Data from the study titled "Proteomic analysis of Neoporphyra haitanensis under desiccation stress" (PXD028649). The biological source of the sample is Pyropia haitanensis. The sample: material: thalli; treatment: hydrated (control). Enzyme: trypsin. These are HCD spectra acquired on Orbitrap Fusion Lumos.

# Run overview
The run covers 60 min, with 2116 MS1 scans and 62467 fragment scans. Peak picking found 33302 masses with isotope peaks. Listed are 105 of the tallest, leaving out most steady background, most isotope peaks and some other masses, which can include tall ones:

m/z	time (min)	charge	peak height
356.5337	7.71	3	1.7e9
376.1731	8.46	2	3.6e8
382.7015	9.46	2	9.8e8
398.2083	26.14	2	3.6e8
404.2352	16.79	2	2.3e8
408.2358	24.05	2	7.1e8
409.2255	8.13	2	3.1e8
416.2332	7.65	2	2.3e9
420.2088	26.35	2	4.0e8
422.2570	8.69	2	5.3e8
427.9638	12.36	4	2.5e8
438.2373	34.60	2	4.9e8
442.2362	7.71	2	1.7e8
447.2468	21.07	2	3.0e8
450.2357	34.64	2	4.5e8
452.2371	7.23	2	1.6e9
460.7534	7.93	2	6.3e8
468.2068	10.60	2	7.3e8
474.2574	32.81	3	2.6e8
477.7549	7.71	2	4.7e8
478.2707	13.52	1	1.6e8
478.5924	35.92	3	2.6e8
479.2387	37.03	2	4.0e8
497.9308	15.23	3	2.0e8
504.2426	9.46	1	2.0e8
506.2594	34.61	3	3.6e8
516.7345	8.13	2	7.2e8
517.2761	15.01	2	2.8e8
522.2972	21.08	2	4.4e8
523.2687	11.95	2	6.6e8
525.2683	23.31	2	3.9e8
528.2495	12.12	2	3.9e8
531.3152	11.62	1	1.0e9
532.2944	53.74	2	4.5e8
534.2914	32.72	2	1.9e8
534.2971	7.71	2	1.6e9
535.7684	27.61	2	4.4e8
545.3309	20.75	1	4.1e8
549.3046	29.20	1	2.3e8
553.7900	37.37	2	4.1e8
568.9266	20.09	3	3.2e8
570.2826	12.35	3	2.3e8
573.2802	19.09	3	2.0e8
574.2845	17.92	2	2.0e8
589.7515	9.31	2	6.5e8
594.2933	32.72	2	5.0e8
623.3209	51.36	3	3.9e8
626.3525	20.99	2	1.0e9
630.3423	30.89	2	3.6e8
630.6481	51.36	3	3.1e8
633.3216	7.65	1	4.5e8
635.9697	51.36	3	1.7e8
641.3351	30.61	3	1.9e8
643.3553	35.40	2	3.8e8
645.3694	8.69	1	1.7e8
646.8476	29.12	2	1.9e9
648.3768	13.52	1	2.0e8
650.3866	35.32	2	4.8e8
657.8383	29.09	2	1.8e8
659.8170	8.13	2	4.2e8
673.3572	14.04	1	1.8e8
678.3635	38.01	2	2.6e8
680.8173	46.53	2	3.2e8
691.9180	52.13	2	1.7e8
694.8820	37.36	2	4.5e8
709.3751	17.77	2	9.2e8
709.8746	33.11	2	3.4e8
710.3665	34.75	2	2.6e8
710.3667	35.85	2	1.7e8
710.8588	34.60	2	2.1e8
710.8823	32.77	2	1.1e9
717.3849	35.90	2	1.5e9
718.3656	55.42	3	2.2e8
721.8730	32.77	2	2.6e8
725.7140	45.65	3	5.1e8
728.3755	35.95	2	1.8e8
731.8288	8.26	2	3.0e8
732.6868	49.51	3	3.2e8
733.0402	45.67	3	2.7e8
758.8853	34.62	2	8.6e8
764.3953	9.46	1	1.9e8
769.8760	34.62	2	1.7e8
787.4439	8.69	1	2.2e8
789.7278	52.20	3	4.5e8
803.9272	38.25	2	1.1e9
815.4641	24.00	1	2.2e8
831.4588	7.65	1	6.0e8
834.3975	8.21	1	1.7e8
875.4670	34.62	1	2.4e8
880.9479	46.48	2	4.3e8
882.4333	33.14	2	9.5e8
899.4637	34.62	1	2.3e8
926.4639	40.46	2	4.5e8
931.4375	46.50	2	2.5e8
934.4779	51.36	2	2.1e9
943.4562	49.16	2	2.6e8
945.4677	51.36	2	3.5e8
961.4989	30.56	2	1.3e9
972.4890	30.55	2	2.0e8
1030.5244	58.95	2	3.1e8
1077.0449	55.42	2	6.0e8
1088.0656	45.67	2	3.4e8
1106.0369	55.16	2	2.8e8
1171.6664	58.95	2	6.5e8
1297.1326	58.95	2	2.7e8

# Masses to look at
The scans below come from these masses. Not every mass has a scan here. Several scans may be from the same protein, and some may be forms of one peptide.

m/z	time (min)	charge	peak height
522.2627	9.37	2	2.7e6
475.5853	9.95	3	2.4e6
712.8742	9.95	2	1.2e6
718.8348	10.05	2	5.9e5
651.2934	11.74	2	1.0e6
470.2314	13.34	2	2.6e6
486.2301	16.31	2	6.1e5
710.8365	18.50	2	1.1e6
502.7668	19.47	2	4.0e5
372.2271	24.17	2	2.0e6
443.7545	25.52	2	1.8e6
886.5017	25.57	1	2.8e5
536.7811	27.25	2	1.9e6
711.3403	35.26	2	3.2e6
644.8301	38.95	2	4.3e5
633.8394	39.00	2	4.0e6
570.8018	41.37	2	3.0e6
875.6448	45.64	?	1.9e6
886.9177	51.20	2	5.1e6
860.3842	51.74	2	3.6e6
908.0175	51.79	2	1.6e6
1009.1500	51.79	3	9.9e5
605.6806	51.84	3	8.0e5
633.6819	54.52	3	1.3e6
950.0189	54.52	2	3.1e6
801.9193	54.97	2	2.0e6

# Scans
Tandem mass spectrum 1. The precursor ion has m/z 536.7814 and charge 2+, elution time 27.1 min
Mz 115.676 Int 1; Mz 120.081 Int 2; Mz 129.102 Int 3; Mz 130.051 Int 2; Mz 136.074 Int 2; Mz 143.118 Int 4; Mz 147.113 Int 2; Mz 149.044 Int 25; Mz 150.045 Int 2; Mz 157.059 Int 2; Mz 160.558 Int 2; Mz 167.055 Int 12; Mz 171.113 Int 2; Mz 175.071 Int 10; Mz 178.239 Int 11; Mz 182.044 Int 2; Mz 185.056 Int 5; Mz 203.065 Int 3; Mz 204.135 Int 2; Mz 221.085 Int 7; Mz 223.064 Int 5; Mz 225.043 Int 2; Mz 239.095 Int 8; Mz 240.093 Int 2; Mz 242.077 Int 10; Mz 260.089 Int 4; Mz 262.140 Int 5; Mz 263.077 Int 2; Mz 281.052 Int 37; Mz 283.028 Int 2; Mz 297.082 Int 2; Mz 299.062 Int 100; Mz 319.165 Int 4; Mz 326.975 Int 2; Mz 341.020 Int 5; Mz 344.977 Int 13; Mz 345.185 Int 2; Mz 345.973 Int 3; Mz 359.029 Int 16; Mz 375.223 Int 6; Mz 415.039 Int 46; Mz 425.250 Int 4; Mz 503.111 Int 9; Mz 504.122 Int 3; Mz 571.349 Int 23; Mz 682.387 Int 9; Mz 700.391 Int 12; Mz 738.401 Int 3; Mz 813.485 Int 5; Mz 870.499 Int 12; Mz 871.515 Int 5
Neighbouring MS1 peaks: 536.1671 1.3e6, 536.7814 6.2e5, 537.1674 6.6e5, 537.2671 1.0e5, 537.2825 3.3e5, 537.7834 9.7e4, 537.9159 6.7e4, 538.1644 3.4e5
Peptide matches:
1. DSGLEPVLDK, 0.99
Fragment ions: 147.11 -> y1+; 262.14 -> y2+; 375.22 -> y3+; 571.35 -> y5+; 700.39 -> y6+; 813.49 -> y7+; 870.50 -> y8+; 203.07 -> b2+; 260.09 -> b3+; 129.10 -> y1-H2O+; 682.39 -> y6-H2O+; 185.06 -> b2-H2O+; 242.08 -> b3-H2O+; 175.07 -> a2+

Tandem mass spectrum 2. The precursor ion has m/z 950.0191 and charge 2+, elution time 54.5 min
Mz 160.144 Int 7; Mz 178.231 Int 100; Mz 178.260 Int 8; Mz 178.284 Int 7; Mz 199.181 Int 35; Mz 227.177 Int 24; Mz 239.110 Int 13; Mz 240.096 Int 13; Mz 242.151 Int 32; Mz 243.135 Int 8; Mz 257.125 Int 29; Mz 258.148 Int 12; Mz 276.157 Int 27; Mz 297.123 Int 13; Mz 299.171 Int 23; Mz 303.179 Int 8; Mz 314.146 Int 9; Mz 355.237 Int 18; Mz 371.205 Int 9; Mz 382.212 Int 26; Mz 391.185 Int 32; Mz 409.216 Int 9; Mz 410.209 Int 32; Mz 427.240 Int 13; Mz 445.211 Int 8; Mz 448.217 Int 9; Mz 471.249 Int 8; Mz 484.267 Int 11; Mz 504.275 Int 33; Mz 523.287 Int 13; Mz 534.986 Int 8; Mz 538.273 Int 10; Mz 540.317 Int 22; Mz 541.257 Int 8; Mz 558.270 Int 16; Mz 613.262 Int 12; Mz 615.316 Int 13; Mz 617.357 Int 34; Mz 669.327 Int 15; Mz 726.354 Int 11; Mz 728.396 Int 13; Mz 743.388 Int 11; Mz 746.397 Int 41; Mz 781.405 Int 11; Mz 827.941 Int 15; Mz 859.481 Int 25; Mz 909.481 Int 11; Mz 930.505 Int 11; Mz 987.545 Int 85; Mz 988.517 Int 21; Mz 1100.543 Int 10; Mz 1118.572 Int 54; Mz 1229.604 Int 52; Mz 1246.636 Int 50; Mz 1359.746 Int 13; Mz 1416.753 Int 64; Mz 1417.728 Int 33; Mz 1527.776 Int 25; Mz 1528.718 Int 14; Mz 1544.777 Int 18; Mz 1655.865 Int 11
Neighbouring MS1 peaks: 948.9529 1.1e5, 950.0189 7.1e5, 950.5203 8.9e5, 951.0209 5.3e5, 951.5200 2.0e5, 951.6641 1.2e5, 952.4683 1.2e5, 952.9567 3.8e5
Peptide matches:
1. ILQQGIQMGAIELLDEK, 0.99
Fragment ions: 276.16 -> y2+; 391.19 -> y3+; 504.28 -> y4+; 617.36 -> y5+; 746.40 -> y6+; 859.48 -> y7+; 930.51 -> y8+; 987.55 -> y9+; 1118.57 -> y10+; 1246.64 -> y11+; 1359.75 -> y12+; 1416.75 -> y13+; 1544.78 -> y14+; 227.18 -> b2+; 355.24 -> b3+; 540.32 -> b5+; 258.15 -> y2-H2O+; 728.40 -> y6-H2O+; 1229.60 -> y11-NH3+; 615.32 -> y11-NH3++; 1527.78 -> y14-NH3+; 1655.87 -> y15-NH3+; 827.94 -> y15-H2O++; 523.29 -> b5-NH3+; 199.18 -> a2+; 242.15 -> internal-LQ; 243.14 -> internal-IE; 257.13 -> internal-QQ; 299.17 -> internal-QGI; 314.15 -> internal-QQG; 471.25 -> internal-ELLD

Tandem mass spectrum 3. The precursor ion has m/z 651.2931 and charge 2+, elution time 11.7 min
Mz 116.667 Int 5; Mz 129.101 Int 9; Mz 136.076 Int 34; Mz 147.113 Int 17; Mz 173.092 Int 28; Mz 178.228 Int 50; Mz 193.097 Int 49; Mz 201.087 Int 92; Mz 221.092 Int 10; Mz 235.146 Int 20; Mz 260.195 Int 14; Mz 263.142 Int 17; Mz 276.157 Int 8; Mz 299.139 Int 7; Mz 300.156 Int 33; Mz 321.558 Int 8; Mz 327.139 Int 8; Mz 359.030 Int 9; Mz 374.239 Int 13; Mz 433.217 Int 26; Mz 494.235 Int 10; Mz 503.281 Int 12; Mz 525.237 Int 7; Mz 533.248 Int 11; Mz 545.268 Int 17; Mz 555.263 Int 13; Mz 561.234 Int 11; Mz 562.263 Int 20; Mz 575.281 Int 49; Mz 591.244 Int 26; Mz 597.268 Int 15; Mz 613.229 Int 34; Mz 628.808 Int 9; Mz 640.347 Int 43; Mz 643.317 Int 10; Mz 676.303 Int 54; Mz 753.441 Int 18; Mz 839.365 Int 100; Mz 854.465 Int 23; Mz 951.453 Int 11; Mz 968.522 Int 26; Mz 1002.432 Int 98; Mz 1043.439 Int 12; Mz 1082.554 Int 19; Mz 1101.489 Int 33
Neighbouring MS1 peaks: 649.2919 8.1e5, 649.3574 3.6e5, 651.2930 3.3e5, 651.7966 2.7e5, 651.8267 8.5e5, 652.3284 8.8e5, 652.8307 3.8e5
Peptide matches:
1. AEVYYNEGSGGR, 0.99
Fragment ions: 433.22 -> y5+; 562.26 -> y6+; 676.30 -> y7+; 839.37 -> y8+; 1002.43 -> y9+; 1101.49 -> y10+; 201.09 -> b2+; 300.16 -> b3+; 173.09 -> a2+; 235.15 -> internal-VY-CO; 263.14 -> internal-VY; 136.08 -> imm. Y

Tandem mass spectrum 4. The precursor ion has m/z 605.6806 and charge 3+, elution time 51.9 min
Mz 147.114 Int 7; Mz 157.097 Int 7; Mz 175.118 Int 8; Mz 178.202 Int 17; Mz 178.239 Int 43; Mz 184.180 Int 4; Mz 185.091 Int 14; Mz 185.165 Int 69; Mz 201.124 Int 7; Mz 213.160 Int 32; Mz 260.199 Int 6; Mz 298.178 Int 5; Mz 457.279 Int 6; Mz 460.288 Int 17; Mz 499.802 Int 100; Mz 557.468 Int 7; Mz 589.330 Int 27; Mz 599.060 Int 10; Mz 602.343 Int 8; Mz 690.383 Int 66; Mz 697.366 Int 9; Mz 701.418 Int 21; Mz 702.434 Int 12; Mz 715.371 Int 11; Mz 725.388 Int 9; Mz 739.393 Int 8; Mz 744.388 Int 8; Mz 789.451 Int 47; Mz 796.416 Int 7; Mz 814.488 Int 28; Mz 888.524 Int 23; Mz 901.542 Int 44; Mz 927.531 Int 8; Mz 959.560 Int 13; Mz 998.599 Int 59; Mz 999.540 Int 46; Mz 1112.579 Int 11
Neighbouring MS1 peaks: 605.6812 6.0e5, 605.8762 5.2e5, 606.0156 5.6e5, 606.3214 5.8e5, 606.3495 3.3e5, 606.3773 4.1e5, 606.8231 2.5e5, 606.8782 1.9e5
Peptide matches:
1. VIVGSEGTLAVVTEATLR, 0.90
Fragment ions: 175.12 -> y1+; 460.29 -> y4+; 589.33 -> y5+; 690.38 -> y6+; 789.45 -> y7+; 888.52 -> y8+; 959.56 -> y9+; 213.16 -> b2+; 927.53 -> b10+; 715.37 -> y14-NH3++; 725.39 -> b8-H2O+; 185.17 -> a2+; 157.10 -> internal-VG; 201.12 -> internal-VT

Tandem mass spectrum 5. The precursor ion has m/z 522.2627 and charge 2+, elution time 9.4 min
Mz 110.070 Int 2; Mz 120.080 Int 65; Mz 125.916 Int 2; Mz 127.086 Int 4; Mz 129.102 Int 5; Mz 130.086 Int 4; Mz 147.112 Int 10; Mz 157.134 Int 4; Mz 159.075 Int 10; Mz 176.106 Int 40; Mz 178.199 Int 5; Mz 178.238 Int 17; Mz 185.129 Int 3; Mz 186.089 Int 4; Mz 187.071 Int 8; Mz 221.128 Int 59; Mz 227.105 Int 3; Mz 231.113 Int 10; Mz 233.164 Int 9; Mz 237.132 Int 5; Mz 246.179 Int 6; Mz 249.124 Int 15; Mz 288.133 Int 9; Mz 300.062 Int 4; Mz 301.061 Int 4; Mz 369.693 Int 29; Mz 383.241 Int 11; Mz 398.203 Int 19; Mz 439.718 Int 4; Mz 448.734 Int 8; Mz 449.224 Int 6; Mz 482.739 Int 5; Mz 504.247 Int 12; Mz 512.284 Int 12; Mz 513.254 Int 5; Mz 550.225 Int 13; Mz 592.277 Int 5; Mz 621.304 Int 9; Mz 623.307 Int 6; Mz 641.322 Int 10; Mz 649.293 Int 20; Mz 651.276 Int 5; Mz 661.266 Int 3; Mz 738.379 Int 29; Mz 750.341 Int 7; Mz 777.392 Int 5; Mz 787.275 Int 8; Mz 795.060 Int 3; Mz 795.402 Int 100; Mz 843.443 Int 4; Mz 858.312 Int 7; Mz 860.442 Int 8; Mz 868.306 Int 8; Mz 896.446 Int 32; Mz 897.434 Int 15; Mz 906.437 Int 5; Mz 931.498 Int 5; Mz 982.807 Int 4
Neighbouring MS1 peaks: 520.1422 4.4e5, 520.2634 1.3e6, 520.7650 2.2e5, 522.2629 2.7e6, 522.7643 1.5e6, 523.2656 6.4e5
Peptide matches:
1. FTGPEEHVK, 0.99
Fragment ions: 147.11 -> y1+; 246.18 -> y2+; 383.24 -> y3+; 512.28 -> y4+; 641.32 -> y5+; 738.38 -> y6+; 369.69 -> y6++; 795.40 -> y7+; 398.20 -> y7++; 896.45 -> y8+; 448.73 -> y8++; 249.12 -> b2+; 129.10 -> y1-H2O+; 130.09 -> y1-NH3+; 623.31 -> y5-H2O+; 777.39 -> y7-H2O+; 439.72 -> y8-H2O++; 231.11 -> b2-H2O+; 288.13 -> b3-H2O+; 221.13 -> a2+; 513.25 -> prec-H2O++; 159.08 -> internal-TG; 227.11 -> internal-PE; 592.28 -> internal-PEEHV; 110.07 -> imm. H; 120.08 -> imm. F

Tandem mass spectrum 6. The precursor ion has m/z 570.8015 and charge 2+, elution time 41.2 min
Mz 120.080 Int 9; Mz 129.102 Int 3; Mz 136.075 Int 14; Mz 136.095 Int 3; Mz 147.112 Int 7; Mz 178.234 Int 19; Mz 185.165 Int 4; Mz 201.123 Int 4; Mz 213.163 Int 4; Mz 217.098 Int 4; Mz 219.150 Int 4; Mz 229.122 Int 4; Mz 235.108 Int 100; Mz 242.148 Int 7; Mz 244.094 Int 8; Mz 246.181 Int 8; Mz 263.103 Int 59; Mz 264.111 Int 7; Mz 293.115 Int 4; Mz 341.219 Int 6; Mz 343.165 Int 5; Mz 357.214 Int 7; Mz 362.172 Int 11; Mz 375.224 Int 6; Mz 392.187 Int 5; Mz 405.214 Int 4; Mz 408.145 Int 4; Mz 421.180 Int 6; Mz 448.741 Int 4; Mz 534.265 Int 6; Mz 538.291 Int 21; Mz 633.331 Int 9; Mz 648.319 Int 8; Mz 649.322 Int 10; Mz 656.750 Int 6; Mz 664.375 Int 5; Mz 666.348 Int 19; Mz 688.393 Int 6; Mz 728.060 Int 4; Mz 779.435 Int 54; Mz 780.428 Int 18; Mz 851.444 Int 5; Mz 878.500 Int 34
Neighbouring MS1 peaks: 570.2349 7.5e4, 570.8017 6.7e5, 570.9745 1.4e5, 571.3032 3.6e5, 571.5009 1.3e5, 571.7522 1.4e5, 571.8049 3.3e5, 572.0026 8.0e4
Peptide matches:
1. DFVLQYEVK, 0.99
Fragment ions: 147.11 -> y1+; 246.18 -> y2+; 375.22 -> y3+; 538.29 -> y4+; 666.35 -> y5+; 779.44 -> y6+; 878.50 -> y7+; 263.10 -> b2+; 362.17 -> b3+; 129.10 -> y1-H2O+; 357.21 -> y3-H2O+; 649.32 -> y5-NH3+; 235.11 -> a2+; 293.12 -> internal-YE; 341.22 -> internal-VLQ; 405.21 -> internal-LQY; 120.08 -> imm. F; 136.08 -> imm. Y

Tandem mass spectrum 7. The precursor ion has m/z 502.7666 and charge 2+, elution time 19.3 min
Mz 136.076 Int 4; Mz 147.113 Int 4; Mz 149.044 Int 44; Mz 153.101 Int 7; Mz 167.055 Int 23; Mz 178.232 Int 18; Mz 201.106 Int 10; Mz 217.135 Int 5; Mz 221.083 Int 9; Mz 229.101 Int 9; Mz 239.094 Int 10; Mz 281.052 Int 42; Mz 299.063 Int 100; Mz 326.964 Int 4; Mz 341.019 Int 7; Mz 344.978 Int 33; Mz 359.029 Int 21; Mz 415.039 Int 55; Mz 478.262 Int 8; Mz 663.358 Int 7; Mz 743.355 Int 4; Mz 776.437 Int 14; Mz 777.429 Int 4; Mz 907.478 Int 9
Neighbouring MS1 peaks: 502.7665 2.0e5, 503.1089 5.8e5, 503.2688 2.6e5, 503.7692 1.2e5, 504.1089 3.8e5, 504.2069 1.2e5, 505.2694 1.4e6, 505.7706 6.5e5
Peptide matches:
1. PMIANPAYK, 0.90
Fragment ions: 147.11 -> y1+; 478.26 -> y4+; 663.36 -> y6+; 776.44 -> y7+; 907.48 -> y8+; 229.10 -> b2+; 201.11 -> a2+; 136.08 -> imm. Y

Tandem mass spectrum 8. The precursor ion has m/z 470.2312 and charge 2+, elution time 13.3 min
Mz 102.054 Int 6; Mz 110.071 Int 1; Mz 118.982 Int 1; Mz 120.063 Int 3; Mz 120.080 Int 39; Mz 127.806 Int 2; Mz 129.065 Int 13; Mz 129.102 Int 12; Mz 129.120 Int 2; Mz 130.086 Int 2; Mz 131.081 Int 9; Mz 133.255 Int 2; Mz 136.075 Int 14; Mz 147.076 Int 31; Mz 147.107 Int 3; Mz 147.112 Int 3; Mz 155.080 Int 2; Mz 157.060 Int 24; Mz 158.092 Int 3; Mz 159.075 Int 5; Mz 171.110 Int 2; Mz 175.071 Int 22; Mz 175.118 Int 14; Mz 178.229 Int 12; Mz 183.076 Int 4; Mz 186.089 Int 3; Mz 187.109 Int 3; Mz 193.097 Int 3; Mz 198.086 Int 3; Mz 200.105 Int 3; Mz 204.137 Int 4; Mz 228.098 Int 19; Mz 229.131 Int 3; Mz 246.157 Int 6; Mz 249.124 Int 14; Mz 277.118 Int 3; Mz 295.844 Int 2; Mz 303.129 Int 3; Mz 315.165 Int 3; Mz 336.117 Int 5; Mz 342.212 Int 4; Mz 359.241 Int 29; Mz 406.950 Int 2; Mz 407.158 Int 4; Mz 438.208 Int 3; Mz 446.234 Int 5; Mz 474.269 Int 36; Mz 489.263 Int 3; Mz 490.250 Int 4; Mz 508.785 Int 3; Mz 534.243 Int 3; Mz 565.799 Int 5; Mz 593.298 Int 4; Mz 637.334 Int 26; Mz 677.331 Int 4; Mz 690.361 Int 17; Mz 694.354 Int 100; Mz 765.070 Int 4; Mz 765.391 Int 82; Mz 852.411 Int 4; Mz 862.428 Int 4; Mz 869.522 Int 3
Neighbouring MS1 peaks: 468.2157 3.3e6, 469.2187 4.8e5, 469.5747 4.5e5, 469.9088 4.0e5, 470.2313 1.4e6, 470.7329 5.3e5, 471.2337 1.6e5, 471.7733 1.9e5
Peptide matches:
1. SSAGYDLAR, 0.99
Fragment ions: 175.12 -> y1+; 246.16 -> y2+; 359.24 -> y3+; 474.27 -> y4+; 637.33 -> y5+; 694.35 -> y6+; 765.39 -> y7+; 175.07 -> b2+; 303.13 -> b4+; 158.09 -> y1-NH3+; 229.13 -> y2-NH3+; 342.21 -> y3-NH3+; 677.33 -> y6-NH3+; 157.06 -> b2-H2O+; 228.10 -> b3-H2O+; 147.08 -> a2+; 129.07 -> internal-AG; 131.08 -> internal-SA-CO; 159.08 -> internal-SA; 336.12 -> internal-GYD; 407.16 -> internal-AGYD; 136.08 -> imm. Y

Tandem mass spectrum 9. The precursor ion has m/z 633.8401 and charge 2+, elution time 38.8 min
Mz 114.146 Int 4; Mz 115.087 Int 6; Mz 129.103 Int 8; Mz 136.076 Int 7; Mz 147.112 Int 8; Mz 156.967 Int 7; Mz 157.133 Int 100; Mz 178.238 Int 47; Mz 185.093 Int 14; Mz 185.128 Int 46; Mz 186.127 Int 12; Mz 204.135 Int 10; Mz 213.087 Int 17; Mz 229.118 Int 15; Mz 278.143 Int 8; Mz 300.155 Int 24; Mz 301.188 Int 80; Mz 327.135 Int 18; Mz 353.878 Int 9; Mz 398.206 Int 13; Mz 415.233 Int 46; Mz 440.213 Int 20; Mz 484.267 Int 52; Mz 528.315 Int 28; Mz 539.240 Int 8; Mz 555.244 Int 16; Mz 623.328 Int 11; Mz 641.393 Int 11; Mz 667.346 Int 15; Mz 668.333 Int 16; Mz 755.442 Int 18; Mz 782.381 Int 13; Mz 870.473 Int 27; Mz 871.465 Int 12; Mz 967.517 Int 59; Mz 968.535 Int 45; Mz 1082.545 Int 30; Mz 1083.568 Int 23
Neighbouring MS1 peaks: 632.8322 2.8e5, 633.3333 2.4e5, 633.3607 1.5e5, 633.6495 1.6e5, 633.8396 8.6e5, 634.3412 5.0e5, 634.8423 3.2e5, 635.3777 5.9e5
Peptide matches:
1. ALDPDNLLNPGK, 0.99
Fragment ions: 147.11 -> y1+; 204.14 -> y2+; 301.19 -> y3+; 415.23 -> y4+; 528.32 -> y5+; 641.39 -> y6+; 755.44 -> y7+; 870.47 -> y8+; 967.52 -> y9+; 484.27 -> y9++; 1082.55 -> y10+; 185.13 -> b2+; 300.16 -> b3+; 129.10 -> y1-H2O+; 398.21 -> y4-NH3+; 157.13 -> a2+; 185.09 -> internal-DP-CO; 213.09 -> internal-DP; 229.12 -> internal-LD; 440.21 -> internal-PDNL; 667.35 -> internal-PDNLLN

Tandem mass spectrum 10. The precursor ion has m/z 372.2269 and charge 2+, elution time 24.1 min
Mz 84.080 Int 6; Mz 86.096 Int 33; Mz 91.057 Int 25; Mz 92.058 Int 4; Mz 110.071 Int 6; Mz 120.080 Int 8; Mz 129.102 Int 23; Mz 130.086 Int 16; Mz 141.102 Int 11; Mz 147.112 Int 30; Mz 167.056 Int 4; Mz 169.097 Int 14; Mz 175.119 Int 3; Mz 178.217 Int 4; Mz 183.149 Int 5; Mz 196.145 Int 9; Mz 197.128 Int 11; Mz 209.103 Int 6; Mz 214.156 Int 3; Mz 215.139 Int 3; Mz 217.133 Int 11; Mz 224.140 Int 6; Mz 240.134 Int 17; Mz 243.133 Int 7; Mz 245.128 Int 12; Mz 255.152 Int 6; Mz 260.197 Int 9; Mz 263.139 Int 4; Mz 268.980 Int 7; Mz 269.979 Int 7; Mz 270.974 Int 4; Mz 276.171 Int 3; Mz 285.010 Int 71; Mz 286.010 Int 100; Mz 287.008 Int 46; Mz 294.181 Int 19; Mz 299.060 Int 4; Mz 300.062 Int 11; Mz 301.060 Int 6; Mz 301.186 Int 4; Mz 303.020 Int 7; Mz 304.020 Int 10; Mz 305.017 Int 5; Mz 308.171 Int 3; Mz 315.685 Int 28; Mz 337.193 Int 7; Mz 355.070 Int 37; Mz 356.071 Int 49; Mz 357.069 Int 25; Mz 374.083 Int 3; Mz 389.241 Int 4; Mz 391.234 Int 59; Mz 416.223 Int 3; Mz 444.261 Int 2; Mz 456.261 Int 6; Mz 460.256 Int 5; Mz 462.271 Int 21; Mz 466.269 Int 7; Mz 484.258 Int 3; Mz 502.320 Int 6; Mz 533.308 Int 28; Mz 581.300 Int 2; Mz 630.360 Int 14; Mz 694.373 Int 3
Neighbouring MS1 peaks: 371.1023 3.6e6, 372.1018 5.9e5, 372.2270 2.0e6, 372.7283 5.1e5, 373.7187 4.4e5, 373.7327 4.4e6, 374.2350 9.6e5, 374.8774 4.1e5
Peptide matches:
1. LPAAPFK, 0.99
Fragment ions: 147.11 -> y1+; 294.18 -> y2+; 391.23 -> y3+; 462.27 -> y4+; 533.31 -> y5+; 630.36 -> y6+; 315.69 -> y6++; 129.10 -> y1-H2O+; 130.09 -> y1-NH3+; 276.17 -> y2-H2O+; 444.26 -> y4-H2O+; 183.15 -> a2+; 240.13 -> internal-PAA; 484.26 -> internal-PAAPF; 84.08 -> imm. K-NH3; 86.10 -> imm. L/I; 120.08 -> imm. F

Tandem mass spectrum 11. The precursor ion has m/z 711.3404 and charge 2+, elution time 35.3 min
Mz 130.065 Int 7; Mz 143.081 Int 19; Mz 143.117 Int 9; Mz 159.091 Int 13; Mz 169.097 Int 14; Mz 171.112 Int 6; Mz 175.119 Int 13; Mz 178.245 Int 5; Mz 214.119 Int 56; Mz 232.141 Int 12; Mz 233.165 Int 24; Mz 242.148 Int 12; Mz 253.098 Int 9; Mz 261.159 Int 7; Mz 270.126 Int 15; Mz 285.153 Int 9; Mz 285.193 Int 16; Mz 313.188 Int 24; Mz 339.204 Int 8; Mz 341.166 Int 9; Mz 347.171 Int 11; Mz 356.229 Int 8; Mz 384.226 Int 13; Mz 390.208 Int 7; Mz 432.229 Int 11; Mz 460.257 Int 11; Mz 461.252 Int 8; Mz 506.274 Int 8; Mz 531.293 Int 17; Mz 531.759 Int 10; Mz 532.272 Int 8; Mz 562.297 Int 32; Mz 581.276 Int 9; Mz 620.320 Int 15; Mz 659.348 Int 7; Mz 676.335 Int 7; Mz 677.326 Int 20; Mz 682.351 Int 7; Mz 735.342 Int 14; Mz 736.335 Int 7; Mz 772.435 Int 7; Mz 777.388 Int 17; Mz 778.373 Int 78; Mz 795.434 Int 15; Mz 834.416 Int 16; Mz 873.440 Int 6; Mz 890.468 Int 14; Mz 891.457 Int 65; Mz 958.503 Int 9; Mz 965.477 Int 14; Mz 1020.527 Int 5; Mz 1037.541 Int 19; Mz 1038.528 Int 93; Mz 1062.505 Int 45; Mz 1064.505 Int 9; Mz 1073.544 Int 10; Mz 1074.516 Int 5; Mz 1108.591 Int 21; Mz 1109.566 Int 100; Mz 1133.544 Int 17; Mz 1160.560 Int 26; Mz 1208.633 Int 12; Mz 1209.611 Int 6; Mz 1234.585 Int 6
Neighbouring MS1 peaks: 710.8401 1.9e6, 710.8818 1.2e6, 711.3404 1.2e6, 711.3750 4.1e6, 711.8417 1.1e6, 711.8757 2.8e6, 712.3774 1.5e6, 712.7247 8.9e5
Peptide matches:
1. WTAPMVDNPAYR with an M+1 precursor, 0.99
Fragment ions: 175.12 -> y1+; 506.27 -> y4+; 620.32 -> y5+; 735.34 -> y6+; 834.42 -> y7+; 1062.51 -> y9+; 531.76 -> y9++; 1133.54 -> y10+; 1234.59 -> y11+; 270.13 -> b2-H2O+; 341.17 -> b3-H2O+; 159.09 -> imm. W

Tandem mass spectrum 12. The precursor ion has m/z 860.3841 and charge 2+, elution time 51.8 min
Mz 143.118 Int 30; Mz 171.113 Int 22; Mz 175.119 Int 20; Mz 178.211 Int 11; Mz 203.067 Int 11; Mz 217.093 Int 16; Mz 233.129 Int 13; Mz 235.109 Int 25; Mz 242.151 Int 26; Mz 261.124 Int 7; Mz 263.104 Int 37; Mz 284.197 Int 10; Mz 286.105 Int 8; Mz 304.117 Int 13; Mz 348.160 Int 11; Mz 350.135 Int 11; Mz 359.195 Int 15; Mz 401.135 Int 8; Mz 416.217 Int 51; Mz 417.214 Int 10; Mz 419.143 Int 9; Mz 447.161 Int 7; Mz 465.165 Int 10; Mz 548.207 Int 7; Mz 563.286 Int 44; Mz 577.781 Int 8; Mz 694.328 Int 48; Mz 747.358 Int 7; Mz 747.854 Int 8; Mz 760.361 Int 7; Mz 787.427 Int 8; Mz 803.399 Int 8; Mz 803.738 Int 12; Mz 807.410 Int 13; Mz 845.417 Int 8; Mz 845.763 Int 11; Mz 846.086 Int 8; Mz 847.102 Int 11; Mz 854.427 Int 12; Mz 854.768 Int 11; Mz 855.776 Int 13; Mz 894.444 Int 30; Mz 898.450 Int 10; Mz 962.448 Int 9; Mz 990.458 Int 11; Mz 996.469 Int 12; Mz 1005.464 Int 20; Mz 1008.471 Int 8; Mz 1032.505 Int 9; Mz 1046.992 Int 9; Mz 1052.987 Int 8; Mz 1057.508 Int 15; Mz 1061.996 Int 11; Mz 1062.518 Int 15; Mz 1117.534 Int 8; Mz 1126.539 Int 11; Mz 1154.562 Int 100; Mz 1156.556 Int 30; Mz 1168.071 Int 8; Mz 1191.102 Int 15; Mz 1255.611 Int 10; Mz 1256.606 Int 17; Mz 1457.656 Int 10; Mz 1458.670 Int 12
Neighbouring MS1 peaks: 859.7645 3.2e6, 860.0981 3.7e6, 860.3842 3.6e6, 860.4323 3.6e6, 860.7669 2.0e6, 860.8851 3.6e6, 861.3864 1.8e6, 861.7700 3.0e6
Peptide matches:
1. FDSDTPYSIMFGPDK, 0.99
Fragment ions: 359.20 -> y3+; 416.22 -> y4+; 563.29 -> y5+; 694.33 -> y6+; 807.41 -> y7+; 894.44 -> y8+; 1057.51 -> y9+; 1154.56 -> y10+; 577.78 -> y10++; 1255.61 -> y11+; 263.10 -> b2+; 350.14 -> b3+; 465.17 -> b4+; 548.21 -> b5-H2O+; 235.11 -> a2+; 203.07 -> internal-DS; 233.13 -> internal-PY-CO; 261.12 -> internal-PY; 286.11 -> internal-SDT-H2O; 304.12 -> internal-SDT; 348.16 -> internal-PYS; 419.14 -> internal-DSDT

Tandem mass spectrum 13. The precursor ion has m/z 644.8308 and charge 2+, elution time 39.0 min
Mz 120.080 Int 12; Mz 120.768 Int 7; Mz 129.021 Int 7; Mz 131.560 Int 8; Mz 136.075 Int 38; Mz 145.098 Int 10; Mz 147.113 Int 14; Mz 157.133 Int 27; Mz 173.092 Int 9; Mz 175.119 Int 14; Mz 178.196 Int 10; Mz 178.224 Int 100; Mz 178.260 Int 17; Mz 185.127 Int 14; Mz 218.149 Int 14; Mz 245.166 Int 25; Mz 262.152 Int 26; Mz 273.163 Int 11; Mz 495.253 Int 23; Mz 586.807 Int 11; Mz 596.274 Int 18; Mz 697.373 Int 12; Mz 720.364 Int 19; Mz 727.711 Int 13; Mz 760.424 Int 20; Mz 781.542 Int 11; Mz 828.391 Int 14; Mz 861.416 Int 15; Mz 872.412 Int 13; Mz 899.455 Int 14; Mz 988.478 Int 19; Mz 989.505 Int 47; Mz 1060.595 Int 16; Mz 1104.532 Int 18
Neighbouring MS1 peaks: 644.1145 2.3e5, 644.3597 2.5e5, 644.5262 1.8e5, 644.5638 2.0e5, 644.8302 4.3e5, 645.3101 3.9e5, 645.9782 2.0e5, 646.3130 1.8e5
Peptide matches:
1. ALDPDNLLNPGK and a sodium ion in place of a proton (+21.982 Da), position not fixed by the fragments, 0.40
Fragment ions: 147.11 -> y1+; 989.51 -> y9+; 495.25 -> y9++; 1104.53 -> y10+; 185.13 -> b2+; 988.48 -> b9+; 157.13 -> a2+

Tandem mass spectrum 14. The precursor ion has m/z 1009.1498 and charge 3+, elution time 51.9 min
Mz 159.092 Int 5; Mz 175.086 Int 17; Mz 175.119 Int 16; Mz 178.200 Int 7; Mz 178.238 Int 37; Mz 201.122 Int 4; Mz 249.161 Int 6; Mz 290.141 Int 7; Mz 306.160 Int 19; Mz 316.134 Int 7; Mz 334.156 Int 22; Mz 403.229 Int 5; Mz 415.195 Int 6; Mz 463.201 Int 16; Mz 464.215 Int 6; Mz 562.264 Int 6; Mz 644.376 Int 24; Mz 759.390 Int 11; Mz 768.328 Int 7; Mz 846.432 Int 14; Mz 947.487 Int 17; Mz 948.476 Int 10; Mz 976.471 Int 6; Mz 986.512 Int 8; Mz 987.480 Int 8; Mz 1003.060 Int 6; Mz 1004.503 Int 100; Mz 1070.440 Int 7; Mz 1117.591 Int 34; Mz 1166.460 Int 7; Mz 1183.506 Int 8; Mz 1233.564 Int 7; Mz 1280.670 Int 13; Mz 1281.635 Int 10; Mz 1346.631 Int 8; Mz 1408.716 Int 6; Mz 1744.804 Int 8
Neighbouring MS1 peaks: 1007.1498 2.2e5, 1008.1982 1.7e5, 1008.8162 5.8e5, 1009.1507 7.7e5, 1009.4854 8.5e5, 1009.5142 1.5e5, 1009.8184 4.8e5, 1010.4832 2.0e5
Peptide matches:
1. FWEVISEEHGIDSSGAYIGTSDLQLDR with an M+1 precursor, 0.99
Fragment ions: 175.12 -> y1+; 290.14 -> y2+; 403.23 -> y3+; 644.38 -> y5+; 759.39 -> y6+; 846.43 -> y7+; 947.49 -> y8+; 1004.50 -> y9+; 1117.59 -> y10+; 1280.67 -> y11+; 1408.72 -> y13+; 1281.64 -> y24++; 334.16 -> b2+; 463.20 -> b3+; 562.26 -> b4+; 1744.80 -> b16+; 987.48 -> y9-NH3+; 306.16 -> a2+; 159.09 -> imm. W

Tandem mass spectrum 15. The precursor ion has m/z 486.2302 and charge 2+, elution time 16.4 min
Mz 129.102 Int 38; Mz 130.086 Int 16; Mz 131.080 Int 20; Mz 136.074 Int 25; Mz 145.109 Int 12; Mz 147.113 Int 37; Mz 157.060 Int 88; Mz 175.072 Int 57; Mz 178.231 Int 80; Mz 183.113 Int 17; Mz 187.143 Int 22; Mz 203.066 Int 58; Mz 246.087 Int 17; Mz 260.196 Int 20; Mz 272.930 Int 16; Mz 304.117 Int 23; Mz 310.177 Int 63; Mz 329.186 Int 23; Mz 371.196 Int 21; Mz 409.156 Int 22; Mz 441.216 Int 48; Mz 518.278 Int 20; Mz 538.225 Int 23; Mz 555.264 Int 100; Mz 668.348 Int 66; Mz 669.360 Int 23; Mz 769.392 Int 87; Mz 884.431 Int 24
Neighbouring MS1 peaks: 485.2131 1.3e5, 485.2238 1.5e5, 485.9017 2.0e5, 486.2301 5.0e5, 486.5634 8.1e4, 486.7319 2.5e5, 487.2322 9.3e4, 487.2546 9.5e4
Peptide matches:
1. SDTINMYK, 0.99
Fragment ions: 147.11 -> y1+; 310.18 -> y2+; 441.22 -> y3+; 555.26 -> y4+; 668.35 -> y5+; 769.39 -> y6+; 884.43 -> y7+; 203.07 -> b2+; 304.12 -> b3+; 129.10 -> y1-H2O+; 130.09 -> y1-NH3+; 538.23 -> y4-NH3+; 175.07 -> a2+; 329.19 -> internal-TIN; 409.16 -> internal-NMY; 136.07 -> imm. Y

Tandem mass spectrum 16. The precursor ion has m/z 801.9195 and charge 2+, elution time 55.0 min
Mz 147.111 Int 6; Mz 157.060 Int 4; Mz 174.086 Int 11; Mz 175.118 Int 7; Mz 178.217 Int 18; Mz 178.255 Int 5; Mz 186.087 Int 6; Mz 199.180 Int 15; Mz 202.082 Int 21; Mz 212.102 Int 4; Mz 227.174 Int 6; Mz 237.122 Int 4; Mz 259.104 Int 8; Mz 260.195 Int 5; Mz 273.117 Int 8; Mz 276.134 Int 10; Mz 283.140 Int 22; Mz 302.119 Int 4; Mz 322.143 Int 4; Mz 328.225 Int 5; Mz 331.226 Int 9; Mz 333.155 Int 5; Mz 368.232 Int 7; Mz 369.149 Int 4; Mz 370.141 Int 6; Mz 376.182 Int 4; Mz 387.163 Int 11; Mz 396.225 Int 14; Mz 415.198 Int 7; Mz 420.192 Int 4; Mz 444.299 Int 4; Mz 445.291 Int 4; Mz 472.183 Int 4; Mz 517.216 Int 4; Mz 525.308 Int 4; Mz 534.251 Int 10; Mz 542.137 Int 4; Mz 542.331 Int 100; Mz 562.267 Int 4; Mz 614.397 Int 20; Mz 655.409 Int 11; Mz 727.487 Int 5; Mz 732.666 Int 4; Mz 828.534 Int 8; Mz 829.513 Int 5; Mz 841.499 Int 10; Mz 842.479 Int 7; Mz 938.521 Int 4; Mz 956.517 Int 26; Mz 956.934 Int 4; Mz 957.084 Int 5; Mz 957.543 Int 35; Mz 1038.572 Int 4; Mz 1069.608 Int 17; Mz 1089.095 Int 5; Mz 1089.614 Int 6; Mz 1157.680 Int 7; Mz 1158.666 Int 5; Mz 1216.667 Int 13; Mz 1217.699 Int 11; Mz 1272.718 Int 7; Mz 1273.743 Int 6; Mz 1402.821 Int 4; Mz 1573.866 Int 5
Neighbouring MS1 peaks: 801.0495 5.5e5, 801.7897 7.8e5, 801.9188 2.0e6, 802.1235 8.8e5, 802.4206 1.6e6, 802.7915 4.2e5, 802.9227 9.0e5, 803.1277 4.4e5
Peptide matches:
1. NSGQFIDWIPNAIK, 0.99
Fragment ions: 147.11 -> y1+; 260.20 -> y2+; 542.33 -> y5+; 655.41 -> y6+; 841.50 -> y7+; 956.52 -> y8+; 1069.61 -> y9+; 1216.67 -> y10+; 202.08 -> b2+; 259.10 -> b3+; 387.16 -> b4+; 525.31 -> y5-NH3+; 938.52 -> y8-H2O+; 369.15 -> b4-H2O+; 370.14 -> b4-NH3+; 174.09 -> a2+; 186.09 -> internal-GQ; 212.10 -> internal-PN; 273.12 -> internal-SGQ; 276.13 -> internal-QF; 283.14 -> internal-PNA; 333.16 -> internal-GQF; 396.23 -> internal-IPNA; 415.20 -> internal-IDW; 562.27 -> internal-FIDW
Apparently also in the isolation window: LITYGVLAGDKDSIETIGIIGVR [z=3] - 175.12 -> y1+; 227.17 -> b2+; 328.23 -> b3+; 614.40 -> y6+; 828.53 -> y8+; 1157.68 -> y11+; 1272.72 -> y12+

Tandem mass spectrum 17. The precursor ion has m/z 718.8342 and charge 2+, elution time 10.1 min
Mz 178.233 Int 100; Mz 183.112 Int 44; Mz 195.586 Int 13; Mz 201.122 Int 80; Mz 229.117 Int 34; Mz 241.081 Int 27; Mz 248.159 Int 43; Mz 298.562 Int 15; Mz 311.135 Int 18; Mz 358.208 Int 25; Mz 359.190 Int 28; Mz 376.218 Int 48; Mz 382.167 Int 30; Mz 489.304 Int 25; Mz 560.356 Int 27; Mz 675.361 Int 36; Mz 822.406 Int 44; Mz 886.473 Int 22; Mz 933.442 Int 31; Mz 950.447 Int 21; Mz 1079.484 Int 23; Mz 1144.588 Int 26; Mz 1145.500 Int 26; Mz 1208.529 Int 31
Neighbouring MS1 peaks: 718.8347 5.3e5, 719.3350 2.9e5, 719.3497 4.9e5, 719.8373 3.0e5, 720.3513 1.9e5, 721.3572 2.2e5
Peptide matches:
1. EVEEQM[+15.9949]DAIQTK, 0.99
Fragment ions: 248.16 -> y2+; 376.22 -> y3+; 489.30 -> y4+; 675.36 -> y6+; 822.41 -> y7+; 950.45 -> y8+; 1079.48 -> y9+; 1208.53 -> y10+; 229.12 -> b2+; 358.21 -> y3-H2O+; 359.19 -> y3-NH3+; 933.44 -> y8-NH3+; 201.12 -> a2+

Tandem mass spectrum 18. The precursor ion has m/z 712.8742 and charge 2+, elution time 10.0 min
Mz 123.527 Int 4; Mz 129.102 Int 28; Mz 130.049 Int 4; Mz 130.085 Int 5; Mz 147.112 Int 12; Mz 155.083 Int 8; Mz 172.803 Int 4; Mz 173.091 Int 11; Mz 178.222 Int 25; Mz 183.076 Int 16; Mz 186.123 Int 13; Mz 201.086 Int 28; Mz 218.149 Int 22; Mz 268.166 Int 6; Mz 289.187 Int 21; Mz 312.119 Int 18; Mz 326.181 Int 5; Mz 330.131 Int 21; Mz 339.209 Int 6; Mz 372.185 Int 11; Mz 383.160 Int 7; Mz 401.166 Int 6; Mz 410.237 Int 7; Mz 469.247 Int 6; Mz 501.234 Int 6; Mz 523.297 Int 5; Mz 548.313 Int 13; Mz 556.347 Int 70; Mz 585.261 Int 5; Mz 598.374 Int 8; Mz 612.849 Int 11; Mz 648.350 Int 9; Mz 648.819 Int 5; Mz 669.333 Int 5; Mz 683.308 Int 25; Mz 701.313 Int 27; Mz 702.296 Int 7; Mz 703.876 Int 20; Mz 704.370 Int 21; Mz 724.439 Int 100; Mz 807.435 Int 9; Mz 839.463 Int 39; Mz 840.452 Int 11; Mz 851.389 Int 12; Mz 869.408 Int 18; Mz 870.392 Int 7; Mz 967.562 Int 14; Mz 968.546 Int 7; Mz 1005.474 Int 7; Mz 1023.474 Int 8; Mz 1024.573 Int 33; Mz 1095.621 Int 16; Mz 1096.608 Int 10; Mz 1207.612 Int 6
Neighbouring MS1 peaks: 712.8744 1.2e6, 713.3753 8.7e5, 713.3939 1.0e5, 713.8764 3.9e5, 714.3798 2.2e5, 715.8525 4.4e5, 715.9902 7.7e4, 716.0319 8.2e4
Peptide matches:
1. EAEAGKDPAPGLAAK, 0.99
Fragment ions: 147.11 -> y1+; 218.15 -> y2+; 289.19 -> y3+; 556.35 -> y6+; 724.44 -> y8+; 839.46 -> y9+; 967.56 -> y10+; 1024.57 -> y11+; 1095.62 -> y12+; 548.31 -> y12++; 648.35 -> y14++; 201.09 -> b2+; 330.13 -> b3+; 401.17 -> b4+; 701.31 -> b7+; 869.41 -> b9+; 1023.47 -> b11+; 1207.61 -> b13+; 129.10 -> y1-H2O+; 130.09 -> y1-NH3+; 183.08 -> b2-H2O+; 312.12 -> b3-H2O+; 383.16 -> b4-H2O+; 683.31 -> b7-H2O+; 851.39 -> b9-H2O+; 1005.47 -> b11-H2O+; 173.09 -> a2+; 703.88 -> prec-H2O++; 704.37 -> prec-NH3++; 155.08 -> internal-PG; 186.12 -> internal-GK; 268.17 -> internal-PGL; 410.24 -> internal-PGLAA

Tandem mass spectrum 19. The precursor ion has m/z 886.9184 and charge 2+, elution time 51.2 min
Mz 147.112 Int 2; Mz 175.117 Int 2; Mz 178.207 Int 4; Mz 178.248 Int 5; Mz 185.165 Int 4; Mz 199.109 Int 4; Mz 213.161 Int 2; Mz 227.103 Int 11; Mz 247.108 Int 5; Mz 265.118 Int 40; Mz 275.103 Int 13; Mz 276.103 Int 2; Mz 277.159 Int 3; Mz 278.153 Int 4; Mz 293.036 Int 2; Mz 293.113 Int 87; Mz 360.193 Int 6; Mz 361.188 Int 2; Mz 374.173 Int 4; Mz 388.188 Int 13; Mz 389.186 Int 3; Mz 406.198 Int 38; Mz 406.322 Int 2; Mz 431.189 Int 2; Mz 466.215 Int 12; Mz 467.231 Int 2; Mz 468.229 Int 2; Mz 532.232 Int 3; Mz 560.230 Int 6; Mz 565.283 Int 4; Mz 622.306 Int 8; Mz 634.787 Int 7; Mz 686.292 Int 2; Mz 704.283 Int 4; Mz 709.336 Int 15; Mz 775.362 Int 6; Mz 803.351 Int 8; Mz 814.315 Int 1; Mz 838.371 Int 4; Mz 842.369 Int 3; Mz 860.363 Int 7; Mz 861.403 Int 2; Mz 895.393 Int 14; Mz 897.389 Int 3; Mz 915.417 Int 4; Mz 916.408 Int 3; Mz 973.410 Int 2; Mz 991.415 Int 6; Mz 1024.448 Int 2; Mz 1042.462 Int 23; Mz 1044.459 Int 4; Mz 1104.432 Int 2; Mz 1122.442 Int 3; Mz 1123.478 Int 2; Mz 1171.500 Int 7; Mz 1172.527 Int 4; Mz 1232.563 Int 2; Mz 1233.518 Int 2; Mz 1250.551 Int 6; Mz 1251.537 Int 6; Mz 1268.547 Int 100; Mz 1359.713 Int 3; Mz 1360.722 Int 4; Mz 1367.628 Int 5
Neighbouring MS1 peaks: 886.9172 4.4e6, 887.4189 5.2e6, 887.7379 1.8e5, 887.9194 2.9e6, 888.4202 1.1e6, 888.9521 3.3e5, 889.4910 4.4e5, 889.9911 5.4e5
Peptide matches:
1. EYLVPEFGESGVGMMK, 0.99
Fragment ions: 147.11 -> y1+; 278.15 -> y2+; 466.22 -> y4+; 565.28 -> y5+; 622.31 -> y6+; 709.34 -> y7+; 838.37 -> y8+; 895.39 -> y9+; 1042.46 -> y10+; 1171.50 -> y11+; 1268.55 -> y12+; 634.79 -> y12++; 1367.63 -> y13+; 293.11 -> b2+; 406.20 -> b3+; 1024.45 -> y10-H2O+; 1250.55 -> y12-H2O+; 1251.54 -> y12-NH3+; 275.10 -> b2-H2O+; 388.19 -> b3-H2O+; 265.12 -> a2+; 185.17 -> internal-LV-CO; 199.11 -> internal-PE-CO; 213.16 -> internal-LV; 227.10 -> internal-PE; 374.17 -> internal-PEF; 431.19 -> internal-PEFG; 560.23 -> internal-PEFGE

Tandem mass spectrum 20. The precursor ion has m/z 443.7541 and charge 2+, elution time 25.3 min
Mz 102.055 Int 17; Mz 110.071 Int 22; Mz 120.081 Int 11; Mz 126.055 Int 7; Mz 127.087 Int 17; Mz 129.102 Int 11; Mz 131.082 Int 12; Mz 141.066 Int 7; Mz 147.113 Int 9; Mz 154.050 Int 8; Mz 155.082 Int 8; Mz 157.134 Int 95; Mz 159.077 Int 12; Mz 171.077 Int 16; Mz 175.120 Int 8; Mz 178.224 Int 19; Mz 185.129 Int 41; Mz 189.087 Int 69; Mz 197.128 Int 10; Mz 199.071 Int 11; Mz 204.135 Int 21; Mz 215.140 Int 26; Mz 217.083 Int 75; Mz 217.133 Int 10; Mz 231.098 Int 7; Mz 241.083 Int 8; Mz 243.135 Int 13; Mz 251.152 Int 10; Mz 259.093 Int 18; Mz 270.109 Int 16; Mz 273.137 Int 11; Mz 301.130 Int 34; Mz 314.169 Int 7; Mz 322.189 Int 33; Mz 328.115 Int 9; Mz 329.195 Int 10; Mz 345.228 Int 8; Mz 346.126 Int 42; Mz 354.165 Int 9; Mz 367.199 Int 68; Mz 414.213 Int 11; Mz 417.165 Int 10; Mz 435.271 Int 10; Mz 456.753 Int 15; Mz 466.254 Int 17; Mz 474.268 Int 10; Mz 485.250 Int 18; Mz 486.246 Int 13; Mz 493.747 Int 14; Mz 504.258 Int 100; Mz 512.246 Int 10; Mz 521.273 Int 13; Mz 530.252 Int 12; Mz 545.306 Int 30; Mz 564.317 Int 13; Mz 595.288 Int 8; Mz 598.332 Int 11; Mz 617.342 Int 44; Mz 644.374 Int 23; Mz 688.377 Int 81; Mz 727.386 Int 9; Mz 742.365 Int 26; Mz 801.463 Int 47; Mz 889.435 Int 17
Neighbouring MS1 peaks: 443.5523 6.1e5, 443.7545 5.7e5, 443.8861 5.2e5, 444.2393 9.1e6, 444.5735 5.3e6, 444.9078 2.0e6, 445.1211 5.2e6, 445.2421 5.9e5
Peptide matches:
1. ELVAELGR, 0.90
Fragment ions: 175.12 -> y1+; 345.23 -> y3+; 474.27 -> y4+; 545.31 -> y5+; 644.37 -> y6+; 243.14 -> b2+; 102.06 -> a1+; 215.14 -> a2+
Apparently also in the isolation window: LASEELAIHYGK [z=3] - 147.11 -> y1+; 185.13 -> b2+; 204.14 -> y2+; 367.20 -> y3+; 504.26 -> y4+; 617.34 -> y5+; 688.38 -> y6+; 801.46 -> y7+

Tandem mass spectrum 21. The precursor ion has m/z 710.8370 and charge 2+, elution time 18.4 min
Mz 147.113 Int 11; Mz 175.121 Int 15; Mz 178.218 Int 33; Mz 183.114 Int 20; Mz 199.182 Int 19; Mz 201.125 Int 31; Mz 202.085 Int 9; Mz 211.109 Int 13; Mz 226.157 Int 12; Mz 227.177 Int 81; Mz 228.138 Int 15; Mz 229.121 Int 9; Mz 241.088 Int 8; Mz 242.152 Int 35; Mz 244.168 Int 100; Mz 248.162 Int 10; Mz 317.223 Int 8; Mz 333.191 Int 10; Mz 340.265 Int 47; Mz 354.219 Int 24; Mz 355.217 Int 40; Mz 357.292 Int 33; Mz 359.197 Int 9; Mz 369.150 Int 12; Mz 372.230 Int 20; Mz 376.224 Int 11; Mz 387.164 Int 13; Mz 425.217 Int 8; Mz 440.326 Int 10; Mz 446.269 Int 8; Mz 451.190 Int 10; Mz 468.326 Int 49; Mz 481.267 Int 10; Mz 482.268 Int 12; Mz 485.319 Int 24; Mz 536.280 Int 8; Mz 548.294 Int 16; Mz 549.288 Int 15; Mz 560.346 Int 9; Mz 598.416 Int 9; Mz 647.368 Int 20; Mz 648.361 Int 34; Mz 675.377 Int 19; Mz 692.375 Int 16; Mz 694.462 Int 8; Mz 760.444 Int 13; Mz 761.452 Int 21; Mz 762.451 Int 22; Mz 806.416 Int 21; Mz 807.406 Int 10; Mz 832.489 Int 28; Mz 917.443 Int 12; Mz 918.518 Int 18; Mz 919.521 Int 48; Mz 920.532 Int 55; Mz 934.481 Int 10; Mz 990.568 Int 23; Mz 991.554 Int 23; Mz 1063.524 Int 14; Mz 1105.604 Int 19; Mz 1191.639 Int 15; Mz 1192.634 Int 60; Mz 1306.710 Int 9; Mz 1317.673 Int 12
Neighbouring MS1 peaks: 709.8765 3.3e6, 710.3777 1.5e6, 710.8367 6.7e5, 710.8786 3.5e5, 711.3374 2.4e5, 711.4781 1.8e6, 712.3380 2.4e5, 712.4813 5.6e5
Relative to scan 17, this peptide measures about 15.99 Da lighter. The peaks in common include that scan's b2+, y2+, y3+ and y6+. Moved by the same mass: that scan's y7+ to 806.42.
Peptide matches:
1. EVEEQMDAIQTK, 0.90
Fragment ions: 147.11 -> y1+; 248.16 -> y2+; 376.22 -> y3+; 560.35 -> y5+; 675.38 -> y6+; 806.42 -> y7+; 934.48 -> y8+; 1063.52 -> y9+; 229.12 -> b2+; 359.20 -> y3-NH3+; 917.44 -> y8-NH3+; 211.11 -> b2-H2O+; 201.13 -> a2+

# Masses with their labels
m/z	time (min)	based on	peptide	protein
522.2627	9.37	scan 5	FTGPEEHVK	Uncharacterized protein (A0ACC3BRW8)
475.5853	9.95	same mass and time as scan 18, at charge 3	EAEAGKDPAPGLAAK	Uncharacterized protein (A0ACC3BIS3)
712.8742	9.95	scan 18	EAEAGKDPAPGLAAK	Uncharacterized protein (A0ACC3BIS3)
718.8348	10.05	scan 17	EVEEQM[+15.9949]DAIQTK	TUBB1
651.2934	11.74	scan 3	AEVYYNEGSGGR	TUBB1
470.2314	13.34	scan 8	SSAGYDLAR	Uncharacterized protein (A0ACC3BRW8)
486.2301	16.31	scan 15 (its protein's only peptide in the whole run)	SDTINMYK	Uncharacterized protein (A0ACC3BRN4) (rests on one peptide)
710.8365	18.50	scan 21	EVEEQMDAIQTK	TUBB1
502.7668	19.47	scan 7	PMIANPAYK	Uncharacterized protein (A0ACC3BIS3)
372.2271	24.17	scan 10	LPAAPFK	Uncharacterized protein (A0ACC3BIS3)
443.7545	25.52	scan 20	ELVAELGR	Uncharacterized protein (A0ACC3BRW8)
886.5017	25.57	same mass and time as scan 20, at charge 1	ELVAELGR	Uncharacterized protein (A0ACC3BRW8)
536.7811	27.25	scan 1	DSGLEPVLDK	Uncharacterized protein (A0ACC3BIS3)
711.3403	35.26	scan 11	WTAPMVDNPAYR with an M+1 precursor	Uncharacterized protein (A0ACC3BIS3)
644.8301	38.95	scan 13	ALDPDNLLNPGK with a sodium ion in place of a proton (+21.982 Da); the site is not settled (only a guess)	Uncharacterized protein (A0ACC3BRW8), if the peptide is right
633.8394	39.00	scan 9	ALDPDNLLNPGK	Uncharacterized protein (A0ACC3BRW8)
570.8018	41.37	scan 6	DFVLQYEVK	Uncharacterized protein (A0ACC3BIS3)
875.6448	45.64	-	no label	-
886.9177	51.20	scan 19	EYLVPEFGESGVGMMK	Uncharacterized protein (A0ACC3BRW8)
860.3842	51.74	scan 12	FDSDTPYSIMFGPDK	Uncharacterized protein (A0ACC3BIS3)
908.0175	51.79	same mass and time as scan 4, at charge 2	VIVGSEGTLAVVTEATLR	Uncharacterized protein (A0ACC3BRW8)
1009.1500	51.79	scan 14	FWEVISEEHGIDSSGAYIGTSDLQLDR with an M+1 precursor	TUBB1
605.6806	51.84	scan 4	VIVGSEGTLAVVTEATLR	Uncharacterized protein (A0ACC3BRW8)
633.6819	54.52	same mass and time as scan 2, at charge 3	ILQQGIQMGAIELLDEK	Uncharacterized protein (A0ACC3BRW8)
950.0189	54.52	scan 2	ILQQGIQMGAIELLDEK	Uncharacterized protein (A0ACC3BRW8)
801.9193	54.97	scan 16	NSGQFIDWIPNAIK	TUBB1

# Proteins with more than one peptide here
- Scans 1, 6, 7, 10, 11, 12 and 18: 7 peptides of Uncharacterized protein (I4F81_000294, A0ACC3BIS3, Pyropia yezoensis). These scans cover residues 194-202, 216-222, 227-241, 416-424, 427-438, 522-536 and 557-566 of its 655 residues.
- Scans 2, 4, 5, 8, 9, 19 and 20: 7 peptides of Uncharacterized protein (I4F81_003334, A0ACC3BRW8, Pyropia yezoensis). These scans cover residues 624-631, 800-826, 854-870, 893-901, 1038-1053 and 1058-1069 of its 1098 residues. Scan 13 may belong here too.
- Scans 3, 14, 16, 17 and 21: 4 peptides of Tubulin beta chain (TUBB1, Q84TG9, Pyropia yezoensis). These scans cover residues 20-58 and 325-350 of its 458 residues.